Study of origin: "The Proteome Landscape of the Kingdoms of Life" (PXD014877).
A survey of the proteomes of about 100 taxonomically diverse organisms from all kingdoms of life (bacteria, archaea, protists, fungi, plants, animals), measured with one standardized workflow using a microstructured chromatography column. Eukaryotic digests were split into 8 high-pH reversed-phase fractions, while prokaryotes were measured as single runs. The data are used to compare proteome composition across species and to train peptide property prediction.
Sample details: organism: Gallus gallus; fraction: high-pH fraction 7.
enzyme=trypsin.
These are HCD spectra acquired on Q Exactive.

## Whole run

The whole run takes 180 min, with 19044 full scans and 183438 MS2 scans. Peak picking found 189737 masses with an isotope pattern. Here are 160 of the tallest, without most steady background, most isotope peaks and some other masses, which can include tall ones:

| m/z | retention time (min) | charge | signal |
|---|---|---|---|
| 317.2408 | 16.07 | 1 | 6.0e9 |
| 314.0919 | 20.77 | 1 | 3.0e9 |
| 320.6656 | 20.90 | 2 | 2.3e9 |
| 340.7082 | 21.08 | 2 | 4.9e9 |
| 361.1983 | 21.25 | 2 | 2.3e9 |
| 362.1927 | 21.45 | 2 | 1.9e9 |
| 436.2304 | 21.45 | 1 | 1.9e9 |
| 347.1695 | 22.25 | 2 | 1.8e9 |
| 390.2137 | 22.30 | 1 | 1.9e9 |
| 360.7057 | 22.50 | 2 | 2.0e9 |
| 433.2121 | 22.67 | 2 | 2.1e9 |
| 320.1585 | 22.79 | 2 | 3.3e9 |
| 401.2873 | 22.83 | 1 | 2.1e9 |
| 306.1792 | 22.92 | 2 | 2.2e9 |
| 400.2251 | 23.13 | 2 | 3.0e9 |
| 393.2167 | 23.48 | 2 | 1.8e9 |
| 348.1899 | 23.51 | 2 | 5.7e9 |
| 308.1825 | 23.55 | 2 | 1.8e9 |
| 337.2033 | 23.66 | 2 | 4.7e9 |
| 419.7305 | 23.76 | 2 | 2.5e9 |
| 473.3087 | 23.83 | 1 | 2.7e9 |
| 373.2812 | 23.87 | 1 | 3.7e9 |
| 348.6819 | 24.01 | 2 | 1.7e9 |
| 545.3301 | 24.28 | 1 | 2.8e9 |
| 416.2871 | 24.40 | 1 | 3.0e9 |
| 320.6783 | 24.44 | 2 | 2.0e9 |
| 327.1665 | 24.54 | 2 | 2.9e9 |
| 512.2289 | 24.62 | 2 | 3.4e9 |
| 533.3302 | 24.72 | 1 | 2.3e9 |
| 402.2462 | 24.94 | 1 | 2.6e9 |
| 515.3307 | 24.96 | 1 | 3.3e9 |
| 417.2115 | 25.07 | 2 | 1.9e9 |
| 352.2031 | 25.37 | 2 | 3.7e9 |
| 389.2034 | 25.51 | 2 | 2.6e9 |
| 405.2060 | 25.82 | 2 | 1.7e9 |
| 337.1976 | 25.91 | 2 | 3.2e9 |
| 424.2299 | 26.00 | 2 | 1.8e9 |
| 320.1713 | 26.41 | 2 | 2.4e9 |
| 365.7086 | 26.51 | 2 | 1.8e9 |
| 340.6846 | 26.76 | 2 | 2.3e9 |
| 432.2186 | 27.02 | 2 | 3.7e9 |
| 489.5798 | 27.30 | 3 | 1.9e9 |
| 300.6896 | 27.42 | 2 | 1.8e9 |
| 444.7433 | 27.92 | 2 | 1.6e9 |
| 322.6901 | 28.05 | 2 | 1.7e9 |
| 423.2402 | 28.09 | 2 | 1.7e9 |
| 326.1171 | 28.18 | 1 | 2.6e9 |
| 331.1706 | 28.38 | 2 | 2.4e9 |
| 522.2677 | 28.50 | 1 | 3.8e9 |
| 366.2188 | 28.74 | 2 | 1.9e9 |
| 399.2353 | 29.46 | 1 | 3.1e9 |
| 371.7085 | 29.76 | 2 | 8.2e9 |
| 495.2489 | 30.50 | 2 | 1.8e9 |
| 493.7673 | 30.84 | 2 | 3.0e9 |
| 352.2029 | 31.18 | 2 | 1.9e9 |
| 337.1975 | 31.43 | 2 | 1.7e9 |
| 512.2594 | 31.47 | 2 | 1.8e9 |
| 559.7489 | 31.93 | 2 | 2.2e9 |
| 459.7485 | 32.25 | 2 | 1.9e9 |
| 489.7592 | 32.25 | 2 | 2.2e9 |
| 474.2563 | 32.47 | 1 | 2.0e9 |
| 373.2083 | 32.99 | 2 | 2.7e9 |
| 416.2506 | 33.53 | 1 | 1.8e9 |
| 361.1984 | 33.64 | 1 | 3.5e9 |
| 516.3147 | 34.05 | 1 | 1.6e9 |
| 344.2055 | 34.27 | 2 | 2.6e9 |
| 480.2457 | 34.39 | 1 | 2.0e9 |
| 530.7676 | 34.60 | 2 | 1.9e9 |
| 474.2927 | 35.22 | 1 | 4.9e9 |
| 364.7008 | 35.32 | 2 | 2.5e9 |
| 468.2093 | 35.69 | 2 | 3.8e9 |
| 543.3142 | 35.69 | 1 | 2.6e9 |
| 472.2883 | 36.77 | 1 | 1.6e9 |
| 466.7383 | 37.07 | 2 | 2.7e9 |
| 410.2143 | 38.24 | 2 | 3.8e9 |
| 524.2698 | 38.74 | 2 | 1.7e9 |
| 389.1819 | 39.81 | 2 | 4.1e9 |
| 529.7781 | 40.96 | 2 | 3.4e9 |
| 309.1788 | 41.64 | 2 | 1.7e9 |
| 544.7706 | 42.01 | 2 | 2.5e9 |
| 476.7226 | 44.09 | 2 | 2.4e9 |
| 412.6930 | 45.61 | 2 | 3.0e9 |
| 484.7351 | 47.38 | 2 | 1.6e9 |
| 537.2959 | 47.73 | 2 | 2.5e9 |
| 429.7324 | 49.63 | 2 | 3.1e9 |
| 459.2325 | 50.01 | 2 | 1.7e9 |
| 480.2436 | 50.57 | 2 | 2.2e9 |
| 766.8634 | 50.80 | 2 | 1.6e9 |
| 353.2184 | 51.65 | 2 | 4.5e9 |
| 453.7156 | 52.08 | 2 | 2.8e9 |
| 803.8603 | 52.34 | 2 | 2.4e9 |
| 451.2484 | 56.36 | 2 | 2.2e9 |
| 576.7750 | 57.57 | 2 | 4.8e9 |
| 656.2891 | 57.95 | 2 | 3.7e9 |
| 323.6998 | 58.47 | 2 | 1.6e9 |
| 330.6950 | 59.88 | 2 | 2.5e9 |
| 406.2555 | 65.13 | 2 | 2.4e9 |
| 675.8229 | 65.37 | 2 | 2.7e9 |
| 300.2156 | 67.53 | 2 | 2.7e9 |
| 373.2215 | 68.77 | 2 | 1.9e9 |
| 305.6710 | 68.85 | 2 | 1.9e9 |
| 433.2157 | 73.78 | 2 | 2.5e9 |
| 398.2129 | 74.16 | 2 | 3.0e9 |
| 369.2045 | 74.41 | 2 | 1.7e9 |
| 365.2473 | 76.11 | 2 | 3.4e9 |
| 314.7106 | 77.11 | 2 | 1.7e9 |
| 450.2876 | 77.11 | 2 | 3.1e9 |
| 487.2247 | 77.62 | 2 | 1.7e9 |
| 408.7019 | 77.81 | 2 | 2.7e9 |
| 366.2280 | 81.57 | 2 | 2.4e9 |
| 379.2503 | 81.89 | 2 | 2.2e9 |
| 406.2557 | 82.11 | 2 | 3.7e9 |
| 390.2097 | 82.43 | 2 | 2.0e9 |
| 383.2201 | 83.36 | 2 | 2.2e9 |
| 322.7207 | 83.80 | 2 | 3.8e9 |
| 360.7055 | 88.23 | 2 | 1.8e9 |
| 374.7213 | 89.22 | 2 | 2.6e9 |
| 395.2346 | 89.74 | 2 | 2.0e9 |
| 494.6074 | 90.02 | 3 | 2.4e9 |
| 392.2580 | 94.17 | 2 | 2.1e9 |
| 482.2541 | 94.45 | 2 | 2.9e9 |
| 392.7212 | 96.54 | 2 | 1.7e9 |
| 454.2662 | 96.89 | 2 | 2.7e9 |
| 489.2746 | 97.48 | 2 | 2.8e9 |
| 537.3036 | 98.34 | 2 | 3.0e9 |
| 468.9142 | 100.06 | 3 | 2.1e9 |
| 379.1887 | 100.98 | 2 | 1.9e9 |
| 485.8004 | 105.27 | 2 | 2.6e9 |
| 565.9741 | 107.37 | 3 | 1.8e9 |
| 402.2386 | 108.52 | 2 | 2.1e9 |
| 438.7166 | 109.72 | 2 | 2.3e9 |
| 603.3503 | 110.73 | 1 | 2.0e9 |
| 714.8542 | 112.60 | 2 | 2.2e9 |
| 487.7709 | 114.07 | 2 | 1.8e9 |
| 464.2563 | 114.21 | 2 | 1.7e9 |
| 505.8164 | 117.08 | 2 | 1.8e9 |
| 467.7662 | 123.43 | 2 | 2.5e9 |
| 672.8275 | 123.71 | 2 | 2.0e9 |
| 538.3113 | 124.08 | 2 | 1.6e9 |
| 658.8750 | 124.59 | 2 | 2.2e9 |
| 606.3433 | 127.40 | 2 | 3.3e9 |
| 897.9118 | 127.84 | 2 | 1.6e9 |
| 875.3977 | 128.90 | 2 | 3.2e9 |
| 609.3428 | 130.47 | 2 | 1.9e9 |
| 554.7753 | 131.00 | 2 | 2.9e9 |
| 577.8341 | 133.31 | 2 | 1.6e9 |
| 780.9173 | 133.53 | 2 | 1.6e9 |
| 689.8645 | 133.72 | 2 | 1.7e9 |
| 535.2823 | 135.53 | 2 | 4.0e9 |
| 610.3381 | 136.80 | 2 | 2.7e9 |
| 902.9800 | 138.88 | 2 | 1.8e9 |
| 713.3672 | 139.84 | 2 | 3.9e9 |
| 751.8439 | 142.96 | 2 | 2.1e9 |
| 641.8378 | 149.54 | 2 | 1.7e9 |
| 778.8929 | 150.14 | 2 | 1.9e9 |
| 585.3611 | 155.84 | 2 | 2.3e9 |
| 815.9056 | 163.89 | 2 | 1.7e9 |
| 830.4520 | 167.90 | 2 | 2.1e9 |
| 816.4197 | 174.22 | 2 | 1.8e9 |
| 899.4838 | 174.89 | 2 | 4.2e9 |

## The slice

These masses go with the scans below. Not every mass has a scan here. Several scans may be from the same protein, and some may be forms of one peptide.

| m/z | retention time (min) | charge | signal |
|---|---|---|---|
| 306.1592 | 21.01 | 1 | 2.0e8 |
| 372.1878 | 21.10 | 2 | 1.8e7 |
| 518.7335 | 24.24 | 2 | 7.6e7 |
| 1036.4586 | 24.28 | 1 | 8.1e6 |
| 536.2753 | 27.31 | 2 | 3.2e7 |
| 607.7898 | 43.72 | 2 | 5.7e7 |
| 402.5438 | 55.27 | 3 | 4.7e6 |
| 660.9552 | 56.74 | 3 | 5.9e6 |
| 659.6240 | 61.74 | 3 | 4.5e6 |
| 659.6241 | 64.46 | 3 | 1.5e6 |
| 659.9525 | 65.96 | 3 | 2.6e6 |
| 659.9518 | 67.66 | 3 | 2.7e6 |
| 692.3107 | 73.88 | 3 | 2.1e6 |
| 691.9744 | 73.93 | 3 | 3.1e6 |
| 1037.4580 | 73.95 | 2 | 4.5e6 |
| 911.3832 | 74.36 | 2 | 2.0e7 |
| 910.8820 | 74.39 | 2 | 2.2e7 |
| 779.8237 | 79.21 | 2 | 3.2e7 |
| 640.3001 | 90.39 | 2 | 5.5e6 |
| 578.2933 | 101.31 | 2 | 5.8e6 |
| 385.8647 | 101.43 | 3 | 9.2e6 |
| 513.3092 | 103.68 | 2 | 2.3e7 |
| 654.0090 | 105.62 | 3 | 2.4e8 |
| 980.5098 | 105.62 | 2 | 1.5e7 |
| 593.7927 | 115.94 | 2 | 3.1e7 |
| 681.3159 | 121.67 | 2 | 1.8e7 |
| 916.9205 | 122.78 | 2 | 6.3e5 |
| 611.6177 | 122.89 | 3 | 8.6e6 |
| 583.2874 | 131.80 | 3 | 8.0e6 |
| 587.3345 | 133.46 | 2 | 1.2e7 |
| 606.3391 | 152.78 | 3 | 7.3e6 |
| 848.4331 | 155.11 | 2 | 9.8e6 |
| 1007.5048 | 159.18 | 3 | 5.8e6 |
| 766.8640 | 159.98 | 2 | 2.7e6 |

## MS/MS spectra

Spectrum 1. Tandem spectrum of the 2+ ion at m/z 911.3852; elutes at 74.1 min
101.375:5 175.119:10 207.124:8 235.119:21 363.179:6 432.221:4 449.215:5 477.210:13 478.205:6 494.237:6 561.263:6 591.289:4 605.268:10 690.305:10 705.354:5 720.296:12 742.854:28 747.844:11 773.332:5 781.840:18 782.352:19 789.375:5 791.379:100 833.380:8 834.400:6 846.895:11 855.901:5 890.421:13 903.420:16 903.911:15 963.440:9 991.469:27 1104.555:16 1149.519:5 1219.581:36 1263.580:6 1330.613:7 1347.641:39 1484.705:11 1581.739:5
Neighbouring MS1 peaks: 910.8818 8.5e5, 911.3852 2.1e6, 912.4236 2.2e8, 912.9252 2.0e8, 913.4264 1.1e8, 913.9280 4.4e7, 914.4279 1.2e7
Sequence: EEPSDNWEETSGAVDR as its M+1 isotope
Match probability: 0.90
Protein: Protein CDV3 homolog (CDV3, Q5ZLH9)
Marked peaks: {"y1": 175.119, "y7": 705.354, "y14-NH3 2+": 773.332, "y14 2+": 781.840, "y8": 834.400, "y9": 963.440, "y10": 1149.519}

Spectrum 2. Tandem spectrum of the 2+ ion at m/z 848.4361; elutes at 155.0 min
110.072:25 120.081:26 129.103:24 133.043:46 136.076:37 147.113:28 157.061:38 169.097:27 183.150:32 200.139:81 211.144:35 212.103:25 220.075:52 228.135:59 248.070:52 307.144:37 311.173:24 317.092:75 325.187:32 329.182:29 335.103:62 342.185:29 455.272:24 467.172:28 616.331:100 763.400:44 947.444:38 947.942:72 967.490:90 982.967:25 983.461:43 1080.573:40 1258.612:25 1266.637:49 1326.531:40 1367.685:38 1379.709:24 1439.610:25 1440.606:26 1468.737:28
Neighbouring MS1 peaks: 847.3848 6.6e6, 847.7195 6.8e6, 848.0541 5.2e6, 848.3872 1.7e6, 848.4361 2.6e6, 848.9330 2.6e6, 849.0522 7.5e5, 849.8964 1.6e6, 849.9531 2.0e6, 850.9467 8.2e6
Sequence: NLTTGELGFFPSDAVK
Match probability: 0.99
Protein: Vav 3 guanine nucleotide exchange factor (VAV3, A0A8V0Y6W5)
Marked peaks: {"imm. F": 120.081, "y1-H2O": 129.103, "y1": 147.113, "a2": 200.139, "b2": 228.135, "b3-H2O": 311.173, "b3": 329.182, "y6": 616.331, "y7": 763.400, "y9": 967.490, "y10": 1080.573, "y12": 1266.637, "y13": 1367.685, "y14": 1468.737}

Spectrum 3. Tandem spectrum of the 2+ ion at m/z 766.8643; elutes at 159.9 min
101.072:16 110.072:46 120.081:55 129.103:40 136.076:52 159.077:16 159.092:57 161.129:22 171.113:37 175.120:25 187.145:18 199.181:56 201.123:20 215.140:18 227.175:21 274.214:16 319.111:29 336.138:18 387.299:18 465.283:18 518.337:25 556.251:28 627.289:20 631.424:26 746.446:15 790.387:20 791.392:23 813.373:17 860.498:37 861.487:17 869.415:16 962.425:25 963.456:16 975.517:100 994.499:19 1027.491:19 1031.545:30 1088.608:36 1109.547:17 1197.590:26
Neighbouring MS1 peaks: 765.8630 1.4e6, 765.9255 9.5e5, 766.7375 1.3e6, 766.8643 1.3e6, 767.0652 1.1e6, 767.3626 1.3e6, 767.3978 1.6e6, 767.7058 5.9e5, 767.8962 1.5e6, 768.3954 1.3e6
Sequence: IGSAELAFEHAAWM
Match probability: 0.40
Protein: Trafficking protein particle complex subunit 11 (TRAPPC11, Q5ZI89), if the peptide is right
Marked peaks: {"imm. H": 110.072, "imm. F": 120.081, "imm. W": 159.092, "b2": 171.113, "y2": 336.138, "y8": 962.425, "b12": 1197.590}

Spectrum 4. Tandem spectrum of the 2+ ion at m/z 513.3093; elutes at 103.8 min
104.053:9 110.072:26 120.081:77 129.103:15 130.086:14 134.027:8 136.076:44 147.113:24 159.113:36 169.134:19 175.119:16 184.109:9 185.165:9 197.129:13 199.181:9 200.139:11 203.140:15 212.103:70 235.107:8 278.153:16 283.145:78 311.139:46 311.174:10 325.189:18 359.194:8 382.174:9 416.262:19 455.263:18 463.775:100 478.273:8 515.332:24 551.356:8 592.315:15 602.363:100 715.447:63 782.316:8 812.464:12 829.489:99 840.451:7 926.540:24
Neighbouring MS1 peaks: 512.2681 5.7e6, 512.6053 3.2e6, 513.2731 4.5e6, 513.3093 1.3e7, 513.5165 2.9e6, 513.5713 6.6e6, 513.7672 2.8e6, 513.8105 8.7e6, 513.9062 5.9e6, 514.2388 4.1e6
Sequence: VPNISVQLR
Match probability: 0.99
Protein: Trafficking protein particle complex subunit 11 (TRAPPC11, Q5ZI89)
Marked peaks: {"a2": 169.134, "y1": 175.119, "int. PN-CO": 184.109, "b2": 197.129, "int. PN": 212.103, "b3": 311.174, "int. PNI": 325.189, "y3": 416.262, "y8-NH3 2+": 455.263, "y8 2+": 463.775, "y4": 515.332, "y5": 602.363, "y6": 715.447, "y7-NH3": 812.464, "y7": 829.489, "y8": 926.540}

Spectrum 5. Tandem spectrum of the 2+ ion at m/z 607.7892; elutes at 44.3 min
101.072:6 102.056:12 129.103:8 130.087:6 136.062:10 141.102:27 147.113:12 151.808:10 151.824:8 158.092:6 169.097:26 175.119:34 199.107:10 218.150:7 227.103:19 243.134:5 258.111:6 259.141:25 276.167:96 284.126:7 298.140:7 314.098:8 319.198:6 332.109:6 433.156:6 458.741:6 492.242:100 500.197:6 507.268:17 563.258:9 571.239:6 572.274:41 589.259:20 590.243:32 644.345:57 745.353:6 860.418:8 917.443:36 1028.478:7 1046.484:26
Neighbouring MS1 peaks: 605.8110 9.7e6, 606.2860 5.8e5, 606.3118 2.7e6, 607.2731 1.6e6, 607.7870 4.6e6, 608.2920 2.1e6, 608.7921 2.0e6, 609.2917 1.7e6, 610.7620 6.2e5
Sequence: APEGSEPPMTAK
Match probability: 0.99
Protein: Mitochondrial ribosomal protein L41 (MRPL41, A0A3Q2UGE4)
Marked peaks: {"imm. E": 102.056, "y1-H2O": 129.103, "y1-NH3": 130.087, "a2": 141.102, "y1": 147.113, "b2": 169.097, "y2": 218.150, "int. PEG": 284.126, "b3": 298.140, "y3": 319.198, "int. PEGSE": 500.197, "b6": 571.239, "y11 2+": 572.274, "y6": 644.345, "y8": 860.418, "y9": 917.443, "y10-H2O": 1028.478, "y10": 1046.484}

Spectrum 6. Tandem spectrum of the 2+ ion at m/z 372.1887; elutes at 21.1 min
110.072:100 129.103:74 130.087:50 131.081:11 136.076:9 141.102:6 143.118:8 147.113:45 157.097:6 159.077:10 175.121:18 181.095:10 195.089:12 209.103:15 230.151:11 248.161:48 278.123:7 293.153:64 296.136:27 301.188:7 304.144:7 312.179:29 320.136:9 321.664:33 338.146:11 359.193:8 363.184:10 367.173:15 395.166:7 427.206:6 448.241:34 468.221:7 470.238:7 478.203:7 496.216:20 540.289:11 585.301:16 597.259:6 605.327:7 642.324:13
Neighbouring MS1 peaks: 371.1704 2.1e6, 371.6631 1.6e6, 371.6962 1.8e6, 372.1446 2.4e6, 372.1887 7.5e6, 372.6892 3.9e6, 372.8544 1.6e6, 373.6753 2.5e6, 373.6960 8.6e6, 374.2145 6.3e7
Sequence: TGHAETK
Match probability: 0.99
Protein: Transcription factor BTF3 (BTF3, P20290, Homo sapiens) (or a close relative)
Marked peaks: {"imm. H": 110.072, "y1-H2O": 129.103, "y1-NH3": 130.087, "a2": 131.081, "y1": 147.113, "b2": 159.077, "int. GH": 195.089, "int. HA": 209.103, "y2-H2O": 230.151, "y2": 248.161, "b3-H2O": 278.123, "y5 2+": 293.153, "b3": 296.136, "int. HAE-H2O": 320.136, "y6 2+": 321.664, "int. HAE": 338.146, "y3-H2O": 359.193, "p-H2O 2+": 363.184, "b4": 367.173, "int. GHAE": 395.166, "y4": 448.241, "a5": 468.221, "b5-H2O": 478.203, "b5": 496.216, "y5": 585.301, "b6": 597.259, "y6": 642.324}

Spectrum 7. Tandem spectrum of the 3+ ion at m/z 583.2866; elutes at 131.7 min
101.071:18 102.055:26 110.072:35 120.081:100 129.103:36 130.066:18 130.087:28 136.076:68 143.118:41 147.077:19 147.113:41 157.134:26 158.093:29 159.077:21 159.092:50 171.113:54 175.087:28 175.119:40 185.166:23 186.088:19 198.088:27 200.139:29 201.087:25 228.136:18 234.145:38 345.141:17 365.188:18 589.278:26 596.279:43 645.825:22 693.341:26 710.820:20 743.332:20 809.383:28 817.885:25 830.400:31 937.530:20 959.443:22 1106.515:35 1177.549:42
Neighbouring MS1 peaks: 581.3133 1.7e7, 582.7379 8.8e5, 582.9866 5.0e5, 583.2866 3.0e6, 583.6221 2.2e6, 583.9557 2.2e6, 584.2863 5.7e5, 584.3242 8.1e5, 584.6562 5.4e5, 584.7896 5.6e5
Sequence: IGSAELAFEHAAWMSK
Match probability: 0.75
Alternatives: IGSAELAFEHAAWM[Oxidation]AK (prob. 0.20)
Protein: Trafficking protein particle complex subunit 11 (TRAPPC11, Q5ZI89), if the peptide is right
Marked peaks (best match): {"imm. E": 102.055, "imm. H": 110.072, "imm. F": 120.081, "y1-H2O": 129.103, "y1-NH3": 130.087, "a2": 143.118, "y1": 147.113, "int. SA": 159.077, "imm. W": 159.092, "b2": 171.113, "int. AE": 201.087, "y2": 234.145, "int. GSAE": 345.141, "y3": 365.188, "y10 2+": 589.278, "y11 2+": 645.825, "y6": 693.341, "y15 2+": 817.885, "y7": 830.400, "y8": 959.443, "y9": 1106.515, "y10": 1177.549}

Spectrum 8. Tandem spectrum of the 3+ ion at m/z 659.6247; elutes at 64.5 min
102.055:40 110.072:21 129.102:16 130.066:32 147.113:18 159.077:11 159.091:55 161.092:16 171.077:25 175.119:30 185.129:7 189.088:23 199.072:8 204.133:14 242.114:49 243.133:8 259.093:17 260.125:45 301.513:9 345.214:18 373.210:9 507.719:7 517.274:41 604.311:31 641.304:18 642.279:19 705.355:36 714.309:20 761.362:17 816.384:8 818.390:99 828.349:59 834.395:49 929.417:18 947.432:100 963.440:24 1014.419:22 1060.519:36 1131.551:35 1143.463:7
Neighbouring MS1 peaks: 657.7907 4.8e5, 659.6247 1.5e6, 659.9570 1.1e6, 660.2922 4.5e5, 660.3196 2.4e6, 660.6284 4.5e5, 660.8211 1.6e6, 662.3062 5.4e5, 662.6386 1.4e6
Sequence: REEPSDNWEETSGAVDR
Match probability: 0.99
Protein: Protein CDV3 homolog (CDV3, Q5ZLH9)
Marked peaks: {"imm. E": 102.055, "imm. W": 159.091, "y1": 175.119, "b8 2+": 507.719, "y5": 517.274, "y6": 604.311, "y7": 705.355, "b6": 714.309, "y8-H2O": 816.384, "b7": 828.349, "y8": 834.395, "y9": 963.440, "b8": 1014.419, "b9": 1143.463}

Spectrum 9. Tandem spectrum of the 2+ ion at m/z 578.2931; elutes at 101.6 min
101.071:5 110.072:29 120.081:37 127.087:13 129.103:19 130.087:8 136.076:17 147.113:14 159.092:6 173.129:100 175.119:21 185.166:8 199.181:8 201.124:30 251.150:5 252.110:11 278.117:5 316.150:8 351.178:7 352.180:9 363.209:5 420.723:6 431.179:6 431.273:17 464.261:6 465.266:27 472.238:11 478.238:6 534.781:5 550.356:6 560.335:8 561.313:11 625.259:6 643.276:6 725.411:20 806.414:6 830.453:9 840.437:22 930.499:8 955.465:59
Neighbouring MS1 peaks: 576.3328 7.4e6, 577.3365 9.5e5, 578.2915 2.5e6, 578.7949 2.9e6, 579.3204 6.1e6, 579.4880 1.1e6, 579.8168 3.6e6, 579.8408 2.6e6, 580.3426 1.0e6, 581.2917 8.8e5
Sequence: SLDDFFAK[Carbamidomethyl]R
Match probability: 0.75
Protein: Protein CDV3 homolog (CDV3, Q5ZLH9), if the peptide is right
Marked peaks: {"imm. F": 120.081, "a2": 173.129, "y1": 175.119, "b2": 201.124, "b3": 316.150, "y5 2+": 363.209, "y6 2+": 420.723, "b4": 431.179, "y3": 431.273, "y7 2+": 478.238, "y8 2+": 534.781, "y4-H2O": 560.335, "y4-NH3": 561.313, "y5": 725.411, "y6": 840.437, "y7": 955.465}

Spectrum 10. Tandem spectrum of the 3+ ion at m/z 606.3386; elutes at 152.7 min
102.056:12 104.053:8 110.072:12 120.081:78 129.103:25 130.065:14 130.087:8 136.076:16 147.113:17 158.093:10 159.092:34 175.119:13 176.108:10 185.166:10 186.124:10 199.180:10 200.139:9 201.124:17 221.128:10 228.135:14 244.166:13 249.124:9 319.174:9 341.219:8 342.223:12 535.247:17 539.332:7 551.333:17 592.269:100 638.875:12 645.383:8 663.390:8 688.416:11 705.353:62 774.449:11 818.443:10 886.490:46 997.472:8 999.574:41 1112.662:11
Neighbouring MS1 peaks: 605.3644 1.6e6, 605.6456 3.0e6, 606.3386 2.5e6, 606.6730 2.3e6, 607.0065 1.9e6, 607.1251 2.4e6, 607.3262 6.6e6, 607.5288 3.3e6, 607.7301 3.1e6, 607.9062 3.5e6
Sequence: KIEITSVDLILGSESGR
Match probability: 0.90
Protein: Trafficking protein particle complex subunit 11 (TRAPPC11, Q5ZI89)
Marked peaks: {"imm. E": 102.056, "y1-NH3": 158.093, "y1": 175.119, "y3": 319.174, "y5": 535.247, "y6": 592.269, "y7": 705.353, "y8": 818.443, "b8": 886.490, "b9": 999.574, "b10": 1112.662}

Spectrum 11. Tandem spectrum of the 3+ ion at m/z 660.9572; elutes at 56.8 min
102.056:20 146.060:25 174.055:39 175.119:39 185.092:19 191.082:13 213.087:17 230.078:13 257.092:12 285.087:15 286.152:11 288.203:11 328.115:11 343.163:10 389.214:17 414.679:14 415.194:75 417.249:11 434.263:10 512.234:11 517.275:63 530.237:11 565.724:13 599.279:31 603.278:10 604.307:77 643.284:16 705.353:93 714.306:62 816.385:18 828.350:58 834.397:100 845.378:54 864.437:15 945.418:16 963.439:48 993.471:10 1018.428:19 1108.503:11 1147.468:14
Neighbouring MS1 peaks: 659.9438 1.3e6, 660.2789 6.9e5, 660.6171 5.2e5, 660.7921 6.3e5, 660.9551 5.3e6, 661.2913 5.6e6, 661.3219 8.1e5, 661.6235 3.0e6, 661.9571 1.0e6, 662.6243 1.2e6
Compared with scan 8, the neutral mass is about 4.00 Da heavier. Recurring here: that scan's b6, b7, y1, y5, y6, y7, y8 and y9. Moved by the same mass: scan 8's b8 to 1018.428, b9 to 1147.468.
Sequence: REEPSDNW[Trp->Kynurenin]EETSGAVDR
Match probability: 0.90
Protein: Protein CDV3 homolog (CDV3, Q5ZLH9)
Marked peaks: {"imm. E": 102.056, "y1": 175.119, "int. PS": 185.092, "int. DN": 230.078, "b2": 286.152, "int. GAVD": 343.163, "y3": 389.214, "b7 2+": 414.679, "b3": 415.194, "y5": 517.275, "b9-NH3 2+": 565.724, "b5": 599.279, "y6": 604.307, "y7": 705.353, "b6": 714.306, "y8-H2O": 816.385, "b7": 828.350, "y8": 834.397, "y9": 963.439, "b8": 1018.428, "b9": 1147.468}

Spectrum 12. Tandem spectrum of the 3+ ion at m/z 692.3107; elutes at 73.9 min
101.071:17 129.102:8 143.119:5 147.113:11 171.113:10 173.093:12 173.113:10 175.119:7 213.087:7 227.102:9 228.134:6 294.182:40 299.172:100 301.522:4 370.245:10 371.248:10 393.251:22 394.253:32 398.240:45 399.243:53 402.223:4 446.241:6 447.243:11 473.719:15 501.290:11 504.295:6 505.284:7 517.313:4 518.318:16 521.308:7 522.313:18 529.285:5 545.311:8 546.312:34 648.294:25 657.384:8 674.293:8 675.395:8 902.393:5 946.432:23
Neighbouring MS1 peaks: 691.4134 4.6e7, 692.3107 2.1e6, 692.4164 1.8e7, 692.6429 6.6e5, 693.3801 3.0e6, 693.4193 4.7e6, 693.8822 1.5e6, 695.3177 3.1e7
Sequence: VLM[Oxidation]NESPDPEPDC[Carbamidomethyl]DAAAVK as its M+1 isotope
Match probability: 0.60
Protein: Trafficking protein particle complex subunit 11 (TRAPPC11, Q5ZI89), if the peptide is right
Marked peaks: {"y1-H2O": 129.102, "y1": 147.113, "y4-H2O": 370.245, "y9 2+": 473.719, "b8": 902.393, "y9": 946.432}

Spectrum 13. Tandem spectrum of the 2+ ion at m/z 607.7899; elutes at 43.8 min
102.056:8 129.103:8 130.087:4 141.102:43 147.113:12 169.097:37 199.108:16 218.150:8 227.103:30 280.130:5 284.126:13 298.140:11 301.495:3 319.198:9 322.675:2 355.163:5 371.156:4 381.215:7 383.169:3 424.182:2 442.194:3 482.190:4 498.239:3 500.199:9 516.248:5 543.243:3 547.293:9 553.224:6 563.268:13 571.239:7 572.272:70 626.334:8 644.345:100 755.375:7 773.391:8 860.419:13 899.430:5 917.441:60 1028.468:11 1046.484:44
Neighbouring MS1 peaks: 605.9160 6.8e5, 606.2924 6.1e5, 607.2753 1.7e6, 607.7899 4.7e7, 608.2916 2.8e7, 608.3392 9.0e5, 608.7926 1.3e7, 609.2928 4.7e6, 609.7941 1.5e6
The same precursor as scan 5. The peaks in common include that scan's y1, y2, y3, y6, y8, y9, y10 and y11 2+.
Sequence: APEGSEPPMTAK
Match probability: 0.99
Protein: Mitochondrial ribosomal protein L41 (MRPL41, A0A3Q2UGE4)
Marked peaks: {"imm. E": 102.056, "y1-H2O": 129.103, "y1-NH3": 130.087, "a2": 141.102, "y1": 147.113, "b2": 169.097, "int. PE-CO": 199.108, "y2": 218.150, "int. PE": 227.103, "b3-H2O": 280.130, "int. PEG": 284.126, "b3": 298.140, "y3": 319.198, "y6 2+": 322.675, "b4": 355.163, "int. PEGS": 371.156, "b5-H2O": 424.182, "b5": 442.194, "int. PPMTA": 498.239, "int. PEGSE": 500.199, "a6": 543.243, "y5": 547.293, "b6-H2O": 553.224, "y11-H2O 2+": 563.268, "b6": 571.239, "y11 2+": 572.272, "y6-H2O": 626.334, "y6": 644.345, "y7-H2O": 755.375, "y7": 773.391, "y8": 860.419, "y9-H2O": 899.430, "y9": 917.441, "y10-H2O": 1028.468, "y10": 1046.484}

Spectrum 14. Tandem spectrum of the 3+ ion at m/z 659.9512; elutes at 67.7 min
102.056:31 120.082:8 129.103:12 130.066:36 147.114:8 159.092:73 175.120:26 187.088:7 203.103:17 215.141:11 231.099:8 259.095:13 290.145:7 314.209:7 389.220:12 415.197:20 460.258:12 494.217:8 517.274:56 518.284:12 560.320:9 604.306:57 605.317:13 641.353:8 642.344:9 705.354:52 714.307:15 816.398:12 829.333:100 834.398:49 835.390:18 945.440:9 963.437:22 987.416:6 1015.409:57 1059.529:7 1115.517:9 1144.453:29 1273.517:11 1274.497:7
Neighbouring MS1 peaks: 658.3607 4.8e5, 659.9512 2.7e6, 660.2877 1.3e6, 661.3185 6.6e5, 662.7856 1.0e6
Compared with scan 8, the neutral mass is about 0.98 Da heavier. Shared peaks include scan 8's b6, y1, y5, y6, y7, y8 and y9. Moved by the same mass: scan 8's b7 to 829.333, b8 to 1015.409, b9 to 1144.453.
Sequence: REEPSDN[Deamidated]WEETSGAVDR
Match probability: 0.99
Protein: Protein CDV3 homolog (CDV3, Q5ZLH9)
Marked peaks: {"imm. E": 102.056, "imm. W": 159.092, "y1": 175.120, "int. ET-CO": 203.103, "int. ET": 231.099, "int. EE": 259.095, "y2": 290.145, "y3": 389.220, "b3": 415.197, "y4": 460.258, "y5": 517.274, "y6": 604.306, "y7": 705.354, "b6": 714.307, "y8-H2O": 816.398, "b7": 829.333, "y8": 834.398, "y9-H2O": 945.440, "y9": 963.437, "a8": 987.416, "b8": 1015.409, "b9": 1144.453, "b10": 1273.517}

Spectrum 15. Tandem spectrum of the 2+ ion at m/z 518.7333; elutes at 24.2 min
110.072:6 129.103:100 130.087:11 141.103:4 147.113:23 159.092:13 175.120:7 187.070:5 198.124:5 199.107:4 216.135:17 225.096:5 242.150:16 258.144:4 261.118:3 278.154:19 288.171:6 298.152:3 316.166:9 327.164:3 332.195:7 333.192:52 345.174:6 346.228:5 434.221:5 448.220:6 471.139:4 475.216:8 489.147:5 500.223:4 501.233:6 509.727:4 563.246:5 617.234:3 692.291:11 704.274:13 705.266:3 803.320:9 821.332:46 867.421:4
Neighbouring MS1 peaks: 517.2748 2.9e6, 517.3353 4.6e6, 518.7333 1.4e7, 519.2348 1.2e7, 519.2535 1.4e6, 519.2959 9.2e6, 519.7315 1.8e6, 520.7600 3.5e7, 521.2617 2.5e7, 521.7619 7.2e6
Sequence: SKEEDDWK
Match probability: 0.99
Protein: Protein CDV3 homolog (CDV3, Q5ZLH9)
Marked peaks: {"y1-H2O": 129.103, "y1-NH3": 130.087, "y1": 147.113, "imm. W": 159.092, "b2-H2O": 198.124, "b2-NH3": 199.107, "b2": 216.135, "int. KE": 258.144, "y2-NH3": 316.166, "b3-H2O": 327.164, "y2": 333.192, "b3": 345.174, "y3": 448.220, "y7 2+": 475.216, "int. EEDD": 489.147, "p-H2O 2+": 509.727, "y4": 563.246, "y5": 692.291, "b6": 704.274, "y6-H2O": 803.320, "y6": 821.332}

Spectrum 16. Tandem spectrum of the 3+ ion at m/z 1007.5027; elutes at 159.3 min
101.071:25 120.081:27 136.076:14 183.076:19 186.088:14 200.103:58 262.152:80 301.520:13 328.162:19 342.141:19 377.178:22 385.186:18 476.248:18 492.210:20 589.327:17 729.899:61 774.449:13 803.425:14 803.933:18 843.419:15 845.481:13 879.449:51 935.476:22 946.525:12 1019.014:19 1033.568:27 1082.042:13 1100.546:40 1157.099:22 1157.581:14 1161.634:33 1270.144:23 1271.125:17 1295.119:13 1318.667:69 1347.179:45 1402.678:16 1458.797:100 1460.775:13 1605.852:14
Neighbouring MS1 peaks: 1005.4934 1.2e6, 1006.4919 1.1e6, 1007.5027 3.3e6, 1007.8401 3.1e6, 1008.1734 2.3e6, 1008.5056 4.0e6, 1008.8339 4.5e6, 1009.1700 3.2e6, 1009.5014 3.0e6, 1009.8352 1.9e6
Sequence: AQQGPPEIYSDTQFPSLQSTAK[Carbamidomethyl]LVDSR
Match probability: 0.90
Protein: Protein CDV3 homolog (CDV3, Q5ZLH9)
Marked peaks: {"imm. Q": 101.071, "imm. F": 120.081, "imm. Y": 136.076, "b2-NH3": 183.076, "int. QG": 186.088, "b2": 200.103, "y2": 262.152, "b3": 328.162, "y3": 377.178, "b4": 385.186, "y4": 476.248, "int. DTQF": 492.210, "y5": 589.327, "y13 2+": 729.899, "y6": 774.449, "y14 2+": 803.425, "y14 2+ M+1": 803.933, "y7": 845.481, "y8": 946.525, "y18 2+": 1019.014, "y9": 1033.568, "y19 2+": 1100.546, "y20 2+": 1157.099, "y10": 1161.634, "y22 2+": 1270.144, "y23 2+": 1318.667, "y24 2+": 1347.179, "y25-NH3 2+": 1402.678, "y13": 1458.797, "y14": 1605.852}

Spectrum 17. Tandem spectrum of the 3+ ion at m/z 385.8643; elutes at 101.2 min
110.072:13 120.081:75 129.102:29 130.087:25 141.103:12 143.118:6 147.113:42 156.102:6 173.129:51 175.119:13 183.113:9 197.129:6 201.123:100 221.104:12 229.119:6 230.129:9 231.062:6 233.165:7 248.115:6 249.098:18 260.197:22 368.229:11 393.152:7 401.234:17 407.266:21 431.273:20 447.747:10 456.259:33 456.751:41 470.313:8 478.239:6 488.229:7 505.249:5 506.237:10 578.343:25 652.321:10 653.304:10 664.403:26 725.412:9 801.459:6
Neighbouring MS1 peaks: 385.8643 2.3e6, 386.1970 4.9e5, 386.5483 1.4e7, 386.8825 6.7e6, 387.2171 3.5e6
Sequence: SLDDFFAK[Carbamidomethyl]R
Match probability: 0.75
Protein: Protein CDV3 homolog (CDV3, Q5ZLH9), if the peptide is right
Marked peaks: {"imm. F": 120.081, "a2": 173.129, "y1": 175.119, "b2-H2O": 183.113, "b2": 201.123, "int. LD": 229.119, "int. DD": 231.062, "y3": 431.273, "y7 2+": 478.239, "y4": 578.343, "y5": 725.412}

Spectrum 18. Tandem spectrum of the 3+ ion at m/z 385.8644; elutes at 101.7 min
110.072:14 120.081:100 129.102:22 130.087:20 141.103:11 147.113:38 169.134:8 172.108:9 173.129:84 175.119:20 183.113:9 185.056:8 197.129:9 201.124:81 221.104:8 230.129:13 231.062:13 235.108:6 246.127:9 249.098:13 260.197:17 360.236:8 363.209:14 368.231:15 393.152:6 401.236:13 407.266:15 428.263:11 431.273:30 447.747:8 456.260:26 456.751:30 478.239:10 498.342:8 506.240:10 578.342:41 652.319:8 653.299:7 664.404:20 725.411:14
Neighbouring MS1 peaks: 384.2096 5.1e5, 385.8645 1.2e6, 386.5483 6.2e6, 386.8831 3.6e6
Sequence: SLDDFFAK[Carbamidomethyl]R
Match probability: 0.90
Protein: Protein CDV3 homolog (CDV3, Q5ZLH9)
Marked peaks: {"imm. F": 120.081, "y2-NH3 2+": 172.108, "a2": 173.129, "y1": 175.119, "b2-H2O": 183.113, "b2": 201.124, "int. DD": 231.062, "y2": 360.236, "y5 2+": 363.209, "y3": 431.273, "y7 2+": 478.239, "y4": 578.342, "y5": 725.411}

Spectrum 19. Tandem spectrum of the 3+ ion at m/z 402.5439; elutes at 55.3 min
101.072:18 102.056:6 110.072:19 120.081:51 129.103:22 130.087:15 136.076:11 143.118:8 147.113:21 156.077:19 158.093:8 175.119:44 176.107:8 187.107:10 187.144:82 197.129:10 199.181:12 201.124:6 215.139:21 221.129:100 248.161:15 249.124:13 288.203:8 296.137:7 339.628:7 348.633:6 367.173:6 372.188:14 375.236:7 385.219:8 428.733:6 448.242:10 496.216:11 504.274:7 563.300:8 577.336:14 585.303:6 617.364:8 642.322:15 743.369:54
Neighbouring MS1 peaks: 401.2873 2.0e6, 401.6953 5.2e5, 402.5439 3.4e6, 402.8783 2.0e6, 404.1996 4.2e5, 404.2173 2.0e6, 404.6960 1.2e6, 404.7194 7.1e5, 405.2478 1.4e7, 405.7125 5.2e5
Against scan 6, this peptide measures about 462.25 Da heavier. Shared peaks include scan 6's y1, y2, y4, y5 and y6.
Sequence: TFTITGHAETK
Match probability: 0.99
Protein: Transcription factor BTF3 (BTF3, P20290, Homo sapiens)
Marked peaks: {"imm. E": 102.056, "imm. H": 110.072, "imm. F": 120.081, "y1-H2O": 129.103, "y1-NH3": 130.087, "y1": 147.113, "int. TI-CO": 187.144, "int. TI-H2O": 197.129, "int. TI": 215.139, "a2": 221.129, "y2": 248.161, "b2": 249.124, "int. TGH": 296.137, "int. TGHA": 367.173, "y7 2+": 372.188, "y8 2+": 428.733, "y4": 448.242, "y5": 585.303, "y6": 642.322, "y7": 743.369}

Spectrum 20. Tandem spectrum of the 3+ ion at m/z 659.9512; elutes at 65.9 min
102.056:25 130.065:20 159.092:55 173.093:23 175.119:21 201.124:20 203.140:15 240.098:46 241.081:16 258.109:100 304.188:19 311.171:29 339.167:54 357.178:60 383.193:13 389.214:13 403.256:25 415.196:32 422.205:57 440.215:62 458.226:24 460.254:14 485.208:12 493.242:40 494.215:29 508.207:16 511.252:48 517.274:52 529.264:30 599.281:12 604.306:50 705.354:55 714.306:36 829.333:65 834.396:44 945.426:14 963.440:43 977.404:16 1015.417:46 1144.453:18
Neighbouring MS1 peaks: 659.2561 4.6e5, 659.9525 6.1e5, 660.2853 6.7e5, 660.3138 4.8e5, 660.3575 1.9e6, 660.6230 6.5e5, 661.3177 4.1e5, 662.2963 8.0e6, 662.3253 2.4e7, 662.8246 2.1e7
The same precursor as scan 14, but 2 min earlier. The peaks in common include that scan's y1, y3, y4, y5, y6, y7, y8 and y9.
Sequence: REEPSDN[Deamidated]WEETSGAVDR
Match probability: 0.99
Protein: Protein CDV3 homolog (CDV3, Q5ZLH9)
Marked peaks: {"imm. E": 102.056, "imm. W": 159.092, "y1": 175.119, "y3": 389.214, "b3": 415.196, "y4": 460.254, "b8 2+": 508.207, "y5": 517.274, "b5": 599.281, "y6": 604.306, "y7": 705.354, "b6": 714.306, "b7": 829.333, "y8": 834.396, "y9-H2O": 945.426, "y9": 963.440, "b8": 1015.417, "b9": 1144.453}

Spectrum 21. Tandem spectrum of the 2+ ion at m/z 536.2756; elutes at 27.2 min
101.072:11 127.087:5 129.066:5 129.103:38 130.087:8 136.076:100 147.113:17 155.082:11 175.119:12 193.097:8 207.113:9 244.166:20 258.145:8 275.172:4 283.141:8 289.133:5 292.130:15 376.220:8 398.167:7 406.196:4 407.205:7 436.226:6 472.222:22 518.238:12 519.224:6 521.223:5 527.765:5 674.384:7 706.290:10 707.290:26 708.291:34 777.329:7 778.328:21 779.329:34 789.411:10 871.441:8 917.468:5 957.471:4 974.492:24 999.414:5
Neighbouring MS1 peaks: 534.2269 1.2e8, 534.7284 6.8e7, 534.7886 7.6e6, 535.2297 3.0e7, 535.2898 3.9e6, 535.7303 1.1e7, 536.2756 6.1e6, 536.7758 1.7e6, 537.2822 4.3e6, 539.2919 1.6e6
Sequence: PGQDANLTQK
Match probability: 0.99
Protein: Trafficking protein particle complex subunit 11 (TRAPPC11, Q5ZI89)
Marked peaks: {"imm. Q": 101.072, "a2": 127.087, "y1-H2O": 129.103, "y1-NH3": 130.087, "y1": 147.113, "b2": 155.082, "y2-NH3": 258.145, "y2": 275.172, "b3": 283.141, "y3": 376.220, "b4": 398.167, "p-NH3 2+": 527.765, "y6": 674.384, "y7": 789.411, "y8": 917.468, "y9-NH3": 957.471, "y9": 974.492}

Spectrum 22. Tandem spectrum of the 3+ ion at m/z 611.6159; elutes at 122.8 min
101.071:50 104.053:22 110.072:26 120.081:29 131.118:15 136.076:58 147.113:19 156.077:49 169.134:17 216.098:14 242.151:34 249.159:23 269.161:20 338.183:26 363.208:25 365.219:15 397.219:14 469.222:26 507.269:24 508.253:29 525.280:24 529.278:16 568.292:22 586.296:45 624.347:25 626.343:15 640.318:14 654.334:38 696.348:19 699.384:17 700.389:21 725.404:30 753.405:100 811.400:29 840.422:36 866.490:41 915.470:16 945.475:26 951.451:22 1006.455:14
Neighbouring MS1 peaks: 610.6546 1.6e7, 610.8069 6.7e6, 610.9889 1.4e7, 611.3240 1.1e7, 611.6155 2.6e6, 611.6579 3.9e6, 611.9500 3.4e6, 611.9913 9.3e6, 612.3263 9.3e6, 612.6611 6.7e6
Sequence: SHLMVQMGEEYYFAK
Match probability: 0.99
Protein: Trafficking protein particle complex subunit 11 (TRAPPC11, Q5ZI89)
Marked peaks: {"imm. Q": 101.071, "imm. M": 104.053, "imm. H": 110.072, "imm. F": 120.081, "imm. Y": 136.076, "y1": 147.113, "b3": 338.183, "y3": 365.219, "b4": 469.222, "b5": 568.292, "b6": 696.348, "y8": 1006.455}

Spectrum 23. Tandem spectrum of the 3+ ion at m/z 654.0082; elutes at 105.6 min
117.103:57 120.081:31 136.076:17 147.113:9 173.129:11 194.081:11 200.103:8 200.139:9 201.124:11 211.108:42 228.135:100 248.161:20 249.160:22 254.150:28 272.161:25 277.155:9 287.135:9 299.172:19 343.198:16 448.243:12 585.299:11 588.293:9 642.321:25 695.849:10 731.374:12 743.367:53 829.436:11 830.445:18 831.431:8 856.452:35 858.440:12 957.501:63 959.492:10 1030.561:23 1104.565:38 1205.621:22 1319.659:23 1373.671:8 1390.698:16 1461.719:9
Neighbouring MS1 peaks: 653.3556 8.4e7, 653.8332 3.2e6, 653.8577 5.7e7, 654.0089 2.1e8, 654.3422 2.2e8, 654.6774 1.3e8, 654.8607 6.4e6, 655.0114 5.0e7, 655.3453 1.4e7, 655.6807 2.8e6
Relative to scan 19, this peptide measures about 754.39 Da heavier. Recurring here: scan 19's y1, y2, y4, y5, y6 and y7.
Sequence: VQASLAANTFTITGHAETK
Match probability: 0.99
Protein: Transcription factor BTF3 (BTF3, P20290, Homo sapiens)
Marked peaks: {"imm. F": 120.081, "y1": 147.113, "int. SL-CO": 173.129, "int. QA": 200.103, "a2": 200.139, "int. SL": 201.124, "b2-NH3": 211.108, "b2": 228.135, "y2": 248.161, "int. ASL-H2O": 254.150, "int. ASL": 272.161, "int. QAS": 287.135, "b3": 299.172, "int. ASLA": 343.198, "y4": 448.243, "y5": 585.299, "y6": 642.321, "y13 2+": 695.849, "y14 2+": 731.374, "y7": 743.367, "y16 2+": 831.431, "b9": 856.452, "y17-NH3 2+": 858.440, "y9": 957.501, "b11": 1104.565, "y11": 1205.621, "y12": 1319.659, "y13-NH3": 1373.671, "y13": 1390.698}

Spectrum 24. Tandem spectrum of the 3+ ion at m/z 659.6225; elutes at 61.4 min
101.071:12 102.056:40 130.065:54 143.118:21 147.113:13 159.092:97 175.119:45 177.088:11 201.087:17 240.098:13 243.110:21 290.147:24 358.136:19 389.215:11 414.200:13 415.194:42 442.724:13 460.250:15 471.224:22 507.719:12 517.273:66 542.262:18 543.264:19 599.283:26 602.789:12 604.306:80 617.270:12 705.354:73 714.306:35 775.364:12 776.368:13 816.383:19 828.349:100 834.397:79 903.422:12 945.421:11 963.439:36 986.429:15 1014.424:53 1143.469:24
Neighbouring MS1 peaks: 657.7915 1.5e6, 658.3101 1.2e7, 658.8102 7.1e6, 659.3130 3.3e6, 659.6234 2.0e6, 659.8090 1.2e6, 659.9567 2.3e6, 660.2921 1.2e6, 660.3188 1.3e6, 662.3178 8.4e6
The same precursor as scan 8, but 3 min earlier. The peaks in common include scan 8's b8 2+, b9, y1, y5, y6, y7, y8 and y9.
Sequence: REEPSDNWEETSGAVDR
Match probability: 0.99
Protein: Protein CDV3 homolog (CDV3, Q5ZLH9)
Marked peaks: {"imm. E": 102.056, "imm. W": 159.092, "y1": 175.119, "y2": 290.147, "y3": 389.215, "b3": 415.194, "y4": 460.250, "b8 2+": 507.719, "y5": 517.273, "b5": 599.283, "y6": 604.306, "y7": 705.354, "b6": 714.306, "y8-H2O": 816.383, "b7": 828.349, "y8": 834.397, "y9-H2O": 945.421, "y9": 963.439, "a8": 986.429, "b8": 1014.424, "b9": 1143.469}

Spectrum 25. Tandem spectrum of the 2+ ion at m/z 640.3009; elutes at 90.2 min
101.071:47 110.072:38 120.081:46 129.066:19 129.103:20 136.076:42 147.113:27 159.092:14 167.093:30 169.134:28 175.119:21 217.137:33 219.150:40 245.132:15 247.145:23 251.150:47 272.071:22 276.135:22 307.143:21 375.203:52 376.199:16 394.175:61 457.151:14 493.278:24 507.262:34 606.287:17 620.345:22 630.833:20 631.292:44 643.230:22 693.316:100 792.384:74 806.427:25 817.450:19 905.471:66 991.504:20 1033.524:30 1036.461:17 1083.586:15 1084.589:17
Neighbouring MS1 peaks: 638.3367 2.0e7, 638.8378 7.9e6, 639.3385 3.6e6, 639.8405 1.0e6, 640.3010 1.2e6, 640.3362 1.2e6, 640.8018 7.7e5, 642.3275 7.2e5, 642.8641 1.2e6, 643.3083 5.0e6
Sequence: QC[Carbamidomethyl]GQWLISC[Carbamidomethyl]K
Match probability: 0.99
Protein: Vav 3 guanine nucleotide exchange factor (VAV3, A0A8V0Y6W5)
Marked peaks: {"a1": 101.071, "y1-H2O": 129.103, "y1": 147.113, "imm. W": 159.092, "b2-NH3": 272.071, "y2": 307.143, "y3": 394.175, "b4-NH3": 457.151, "y4": 507.262, "y5": 620.345, "p-H2O 2+": 631.292, "b5-NH3": 643.230, "y6": 806.427, "y8": 991.504}

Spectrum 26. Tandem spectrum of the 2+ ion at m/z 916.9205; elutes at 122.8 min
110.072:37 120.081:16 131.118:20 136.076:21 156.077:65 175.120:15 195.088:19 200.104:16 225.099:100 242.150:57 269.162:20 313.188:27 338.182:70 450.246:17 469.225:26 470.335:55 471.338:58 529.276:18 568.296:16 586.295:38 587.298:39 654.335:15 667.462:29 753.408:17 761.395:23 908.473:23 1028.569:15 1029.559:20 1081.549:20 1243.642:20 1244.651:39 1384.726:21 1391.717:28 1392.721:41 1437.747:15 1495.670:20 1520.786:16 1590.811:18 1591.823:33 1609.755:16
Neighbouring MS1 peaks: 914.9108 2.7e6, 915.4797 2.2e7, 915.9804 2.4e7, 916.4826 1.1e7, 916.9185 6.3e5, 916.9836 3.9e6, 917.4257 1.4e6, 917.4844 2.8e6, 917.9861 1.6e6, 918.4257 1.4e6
The same neutral mass as scan 22, at another charge and at about the same time. Recurring here: that scan's b3, b4 and b5.
Sequence: SHLMVQMGEEYYFAK
Match probability: 0.90
Protein: Trafficking protein particle complex subunit 11 (TRAPPC11, Q5ZI89)
Marked peaks: {"imm. H": 110.072, "imm. F": 120.081, "imm. Y": 136.076, "b2": 225.099, "b3": 338.182, "b4": 469.225, "b5": 568.296, "y12": 1495.670}

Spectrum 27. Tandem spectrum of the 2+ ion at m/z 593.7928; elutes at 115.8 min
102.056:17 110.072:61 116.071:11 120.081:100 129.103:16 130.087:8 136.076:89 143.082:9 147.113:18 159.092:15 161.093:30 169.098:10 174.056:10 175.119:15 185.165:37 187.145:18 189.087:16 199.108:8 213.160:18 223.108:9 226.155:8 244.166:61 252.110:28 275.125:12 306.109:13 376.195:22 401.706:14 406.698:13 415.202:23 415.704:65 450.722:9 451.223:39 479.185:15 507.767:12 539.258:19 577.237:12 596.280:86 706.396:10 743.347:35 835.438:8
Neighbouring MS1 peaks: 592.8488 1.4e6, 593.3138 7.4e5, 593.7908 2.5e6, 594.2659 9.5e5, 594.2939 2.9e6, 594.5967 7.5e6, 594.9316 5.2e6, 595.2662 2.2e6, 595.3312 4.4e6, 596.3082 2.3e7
Sequence: TSYEWYIPK
Match probability: 0.99
Protein: Trafficking protein particle complex subunit 11 (TRAPPC11, Q5ZI89)
Marked peaks: {"imm. E": 102.056, "y1-H2O": 129.103, "y1-NH3": 130.087, "imm. Y": 136.076, "y1": 147.113, "imm. W": 159.092, "a2": 161.093, "b2": 189.087, "y2-H2O": 226.155, "y2": 244.166, "y5": 706.396, "y6": 835.438}

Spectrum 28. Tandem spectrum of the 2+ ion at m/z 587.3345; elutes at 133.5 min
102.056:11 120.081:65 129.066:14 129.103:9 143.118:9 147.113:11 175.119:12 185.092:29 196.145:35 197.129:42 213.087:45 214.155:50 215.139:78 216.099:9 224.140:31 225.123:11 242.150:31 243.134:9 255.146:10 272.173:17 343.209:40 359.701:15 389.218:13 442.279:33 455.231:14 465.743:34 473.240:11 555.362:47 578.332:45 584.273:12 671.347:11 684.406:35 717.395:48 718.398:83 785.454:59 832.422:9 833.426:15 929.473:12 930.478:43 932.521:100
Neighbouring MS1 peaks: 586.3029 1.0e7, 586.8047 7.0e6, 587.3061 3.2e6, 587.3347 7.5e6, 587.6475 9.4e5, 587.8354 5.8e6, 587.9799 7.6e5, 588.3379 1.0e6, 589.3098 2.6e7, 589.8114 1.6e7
Sequence: QLFTELVAPR
Match probability: 0.99
Protein: Mitochondrial ribosomal protein L41 (MRPL41, A0A3Q2UGE4)
Marked peaks: {"imm. E": 102.056, "imm. F": 120.081, "y1": 175.119, "a2": 214.155, "int. EL-CO": 215.139, "b2-H2O": 224.140, "b2-NH3": 225.123, "b2": 242.150, "int. EL": 243.134, "y2-NH3": 255.146, "y2": 272.173, "y3": 343.209, "b3": 389.218, "y4": 442.279, "b4-NH3": 473.240, "y5": 555.362, "p-H2O 2+": 578.332, "y6": 684.406, "y7": 785.454, "y8": 932.521}

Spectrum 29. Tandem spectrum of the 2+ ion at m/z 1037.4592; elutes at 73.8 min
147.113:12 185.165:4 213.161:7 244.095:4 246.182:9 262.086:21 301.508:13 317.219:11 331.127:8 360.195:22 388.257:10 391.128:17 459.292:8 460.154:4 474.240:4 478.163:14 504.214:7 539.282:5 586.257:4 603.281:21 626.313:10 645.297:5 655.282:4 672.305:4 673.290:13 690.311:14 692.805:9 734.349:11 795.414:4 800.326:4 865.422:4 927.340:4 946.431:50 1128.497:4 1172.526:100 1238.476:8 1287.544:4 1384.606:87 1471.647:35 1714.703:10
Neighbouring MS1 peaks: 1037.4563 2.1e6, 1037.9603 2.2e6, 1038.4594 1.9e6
Sequence: VLM[Oxidation]NESPDPEPDC[Carbamidomethyl]DAAAVK
Match probability: 0.99
Protein: Trafficking protein particle complex subunit 11 (TRAPPC11, Q5ZI89)
Marked peaks: {"y1": 147.113, "a2": 185.165, "b2": 213.161, "int. NE": 244.095, "y2": 246.182, "int. M[Oxidation]N": 262.086, "y3": 317.219, "int. NES": 331.127, "b3": 360.195, "y4": 388.257, "int. M[Oxidation]NE": 391.128, "y5": 459.292, "b4": 474.240, "int. M[Oxidation]NES": 478.163, "int. LM[Oxidation]NE": 504.214, "b5-CH4SO": 539.282, "b5-NH3": 586.257, "b5": 603.281, "b6-CH4SO": 626.313, "b6-H2O": 672.305, "b6-NH3": 673.290, "b6": 690.311, "y13 2+": 692.805, "y7": 734.349, "y9": 946.431, "b10": 1128.497, "y11": 1172.526, "y12": 1287.544, "y13": 1384.606, "y14": 1471.647, "y16": 1714.703}

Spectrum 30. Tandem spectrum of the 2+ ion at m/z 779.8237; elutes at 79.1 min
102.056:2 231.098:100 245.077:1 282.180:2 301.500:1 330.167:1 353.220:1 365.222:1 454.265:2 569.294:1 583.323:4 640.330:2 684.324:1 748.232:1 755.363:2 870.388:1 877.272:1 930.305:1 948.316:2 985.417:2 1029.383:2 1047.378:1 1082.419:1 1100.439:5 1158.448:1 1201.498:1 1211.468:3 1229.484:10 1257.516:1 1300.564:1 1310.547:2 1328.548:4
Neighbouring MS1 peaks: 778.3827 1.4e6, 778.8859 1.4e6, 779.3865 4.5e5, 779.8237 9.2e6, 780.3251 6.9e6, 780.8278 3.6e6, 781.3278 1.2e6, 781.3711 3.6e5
Sequence: APLATGEDDDDEVPD
Match probability: 0.99
Protein: Transcription factor BTF3 (BTF3, P20290, Homo sapiens)
Marked peaks: {"imm. E": 102.056, "y2": 231.098, "int. ED": 245.077, "b3": 282.180, "y3": 330.167, "b4": 353.220, "b5": 454.265, "int. PLATGE": 569.294, "b7": 640.330, "b8": 755.363, "b9": 870.388, "b10": 985.417, "b11-H2O": 1082.419, "b11": 1100.439, "b12-H2O": 1211.468, "b12": 1229.484, "a13": 1300.564, "b13-H2O": 1310.547, "b13": 1328.548}

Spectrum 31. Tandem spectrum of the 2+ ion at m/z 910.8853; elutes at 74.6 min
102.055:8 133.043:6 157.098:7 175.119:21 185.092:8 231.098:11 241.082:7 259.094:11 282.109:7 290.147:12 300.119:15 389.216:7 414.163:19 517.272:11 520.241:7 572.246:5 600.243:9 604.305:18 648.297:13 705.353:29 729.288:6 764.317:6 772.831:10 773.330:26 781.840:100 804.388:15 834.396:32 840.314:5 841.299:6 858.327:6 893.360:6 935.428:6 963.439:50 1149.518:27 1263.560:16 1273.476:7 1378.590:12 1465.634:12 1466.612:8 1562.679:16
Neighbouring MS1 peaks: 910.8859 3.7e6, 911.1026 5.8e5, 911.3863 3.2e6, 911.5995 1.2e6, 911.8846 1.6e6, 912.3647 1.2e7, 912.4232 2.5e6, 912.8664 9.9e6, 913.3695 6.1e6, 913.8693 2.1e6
Against scan 24, the neutral mass is about 156.09 Da lighter. Recurring here: that scan's y1, y2, y3, y5, y6, y7, y8 and y9. Shifted by that mass: that scan's b8 to 858.327 (b7 here).
Sequence: EEPSDNWEETSGAVDR
Match probability: 0.99
Protein: Protein CDV3 homolog (CDV3, Q5ZLH9)
Marked peaks: {"a1": 102.055, "int. PS-CO": 157.098, "y1": 175.119, "int. PS": 185.092, "a2": 231.098, "b2-H2O": 241.082, "b2": 259.094, "int. PSD-H2O": 282.109, "y2": 290.147, "int. PSD": 300.119, "y3": 389.216, "int. PSDN": 414.163, "y5": 517.272, "int. PSDNW": 600.243, "y6": 604.305, "y7": 705.353, "int. PSDNWE": 729.288, "y14-H2O 2+": 772.831, "y14-NH3 2+": 773.330, "y14 2+": 781.840, "y8": 834.396, "b7-H2O": 840.314, "b7-NH3": 841.299, "b7": 858.327, "y9": 963.439, "y10": 1149.518, "y11": 1263.560, "y12": 1378.590, "y14": 1562.679}

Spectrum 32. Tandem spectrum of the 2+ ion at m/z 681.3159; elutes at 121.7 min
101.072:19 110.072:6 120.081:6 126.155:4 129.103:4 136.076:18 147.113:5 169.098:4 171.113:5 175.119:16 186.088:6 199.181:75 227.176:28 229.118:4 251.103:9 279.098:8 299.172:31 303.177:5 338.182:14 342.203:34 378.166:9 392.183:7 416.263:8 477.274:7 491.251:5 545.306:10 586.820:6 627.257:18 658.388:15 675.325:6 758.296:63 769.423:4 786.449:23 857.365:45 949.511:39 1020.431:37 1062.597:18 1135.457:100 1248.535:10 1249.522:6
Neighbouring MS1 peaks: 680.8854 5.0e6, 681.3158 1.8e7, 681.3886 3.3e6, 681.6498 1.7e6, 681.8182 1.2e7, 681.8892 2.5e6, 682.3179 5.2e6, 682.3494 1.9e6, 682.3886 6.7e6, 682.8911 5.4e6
Sequence: LLDYVMC[Carbamidomethyl]EYR
Match probability: 0.99
Protein: Trafficking protein particle complex subunit 11 (TRAPPC11, Q5ZI89)
Marked peaks: {"imm. Y": 136.076, "y1": 175.119, "a2": 199.181, "b2": 227.176, "int. LD": 229.118, "int. DY-CO": 251.103, "int. DY": 279.098, "y2": 338.182, "b3": 342.203, "int. DYV": 378.166, "int. LDY": 392.183, "int. LDYV": 491.251, "y4": 627.257, "y5": 758.296, "y6": 857.365, "y7": 1020.431, "y8": 1135.457, "y9": 1248.535}

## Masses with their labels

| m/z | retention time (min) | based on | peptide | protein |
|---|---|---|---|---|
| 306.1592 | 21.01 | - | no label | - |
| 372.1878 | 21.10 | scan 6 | TGHAETK | BTF3 (or a close relative) |
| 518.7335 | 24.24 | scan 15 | SKEEDDWK | CDV3 |
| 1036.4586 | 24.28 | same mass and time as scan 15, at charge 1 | SKEEDDWK | CDV3 |
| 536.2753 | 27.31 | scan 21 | PGQDANLTQK | TRAPPC11 |
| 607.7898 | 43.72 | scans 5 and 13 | APEGSEPPMTAK | MRPL41 |
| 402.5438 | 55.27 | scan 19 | TFTITGHAETK | BTF3 |
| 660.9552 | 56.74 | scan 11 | REEPSDNW[Trp->Kynurenin]EETSGAVDR | CDV3 |
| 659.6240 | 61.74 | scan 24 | REEPSDNWEETSGAVDR | CDV3 |
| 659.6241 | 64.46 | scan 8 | REEPSDNWEETSGAVDR | CDV3 |
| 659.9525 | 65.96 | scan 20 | REEPSDN[Deamidated]WEETSGAVDR | CDV3 |
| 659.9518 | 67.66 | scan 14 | REEPSDN[Deamidated]WEETSGAVDR | CDV3 |
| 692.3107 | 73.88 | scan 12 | VLM[Oxidation]NESPDPEPDC[Carbamidomethyl]DAAAVK as its M+1 isotope (uncertain) | TRAPPC11, if the peptide is right |
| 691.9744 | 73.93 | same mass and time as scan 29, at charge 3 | VLM[Oxidation]NESPDPEPDC[Carbamidomethyl]DAAAVK | TRAPPC11 |
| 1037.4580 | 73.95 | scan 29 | VLM[Oxidation]NESPDPEPDC[Carbamidomethyl]DAAAVK | TRAPPC11 |
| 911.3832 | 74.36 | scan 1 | EEPSDNWEETSGAVDR as its M+1 isotope | CDV3 |
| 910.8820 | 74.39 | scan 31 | EEPSDNWEETSGAVDR | CDV3 |
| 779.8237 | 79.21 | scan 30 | APLATGEDDDDEVPD | BTF3 |
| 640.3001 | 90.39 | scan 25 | QC[Carbamidomethyl]GQWLISC[Carbamidomethyl]K | VAV3 |
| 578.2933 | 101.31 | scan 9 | SLDDFFAK[Carbamidomethyl]R (uncertain) | CDV3, if the peptide is right |
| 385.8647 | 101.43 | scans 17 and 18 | SLDDFFAK[Carbamidomethyl]R | CDV3 |
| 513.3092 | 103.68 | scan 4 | VPNISVQLR | TRAPPC11 |
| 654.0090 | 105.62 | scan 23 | VQASLAANTFTITGHAETK | BTF3 |
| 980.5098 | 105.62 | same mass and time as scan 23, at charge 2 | VQASLAANTFTITGHAETK | BTF3 |
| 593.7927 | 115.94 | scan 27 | TSYEWYIPK | TRAPPC11 |
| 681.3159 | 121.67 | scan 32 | LLDYVMC[Carbamidomethyl]EYR | TRAPPC11 |
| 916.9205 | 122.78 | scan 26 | SHLMVQMGEEYYFAK | TRAPPC11 |
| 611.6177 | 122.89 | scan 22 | SHLMVQMGEEYYFAK | TRAPPC11 |
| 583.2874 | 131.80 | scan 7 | IGSAELAFEHAAWMSK (uncertain) | TRAPPC11, if the peptide is right |
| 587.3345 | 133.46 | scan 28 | QLFTELVAPR | MRPL41 |
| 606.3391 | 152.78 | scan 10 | KIEITSVDLILGSESGR | TRAPPC11 |
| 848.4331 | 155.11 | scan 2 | NLTTGELGFFPSDAVK | VAV3 |
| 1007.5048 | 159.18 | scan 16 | AQQGPPEIYSDTQFPSLQSTAK[Carbamidomethyl]LVDSR | CDV3 |
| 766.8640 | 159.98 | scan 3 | IGSAELAFEHAAWM (only a guess) | TRAPPC11, if the peptide is right |

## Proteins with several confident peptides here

- Scans 1, 8, 11, 14, 15, 16, 18, 20, 24 and 31: 5 peptides of Protein CDV3 homolog (CDV3, Q5ZLH9). These scans cover residues 8-16, 75-82, 113-129 and 176-202 of its 204 residues. Scans 9 and 17 may belong here too.
- Scans 2 and 25: 2 peptides of Vav 3 guanine nucleotide exchange factor (VAV3, A0A8V0Y6W5). These scans cover residues 6-15 and 640-655 of its 874 residues.
- Scans 4, 10, 21, 22, 26, 27, 29 and 32: 7 peptides of Trafficking protein particle complex subunit 11 (TRAPPC11, Q5ZI89). These scans cover residues 70-78, 453-467, 475-484, 541-559, 681-697, 751-759 and 795-804 of its 1132 residues. Scans 3, 7 and 12 may belong here too.
- Scans 5, 13 and 28: 2 peptides of Mitochondrial ribosomal protein L41 (MRPL41, A0A3Q2UGE4). These scans cover residues 76-97 of its 135 residues.
- Scans 6, 19, 23 and 30: 4 peptides of Transcription factor BTF3 (BTF3, P20290, Homo sapiens). These scans cover residues 123-141 and 178-192 of its 206 residues. 1 of the peptides could also come from a close relative.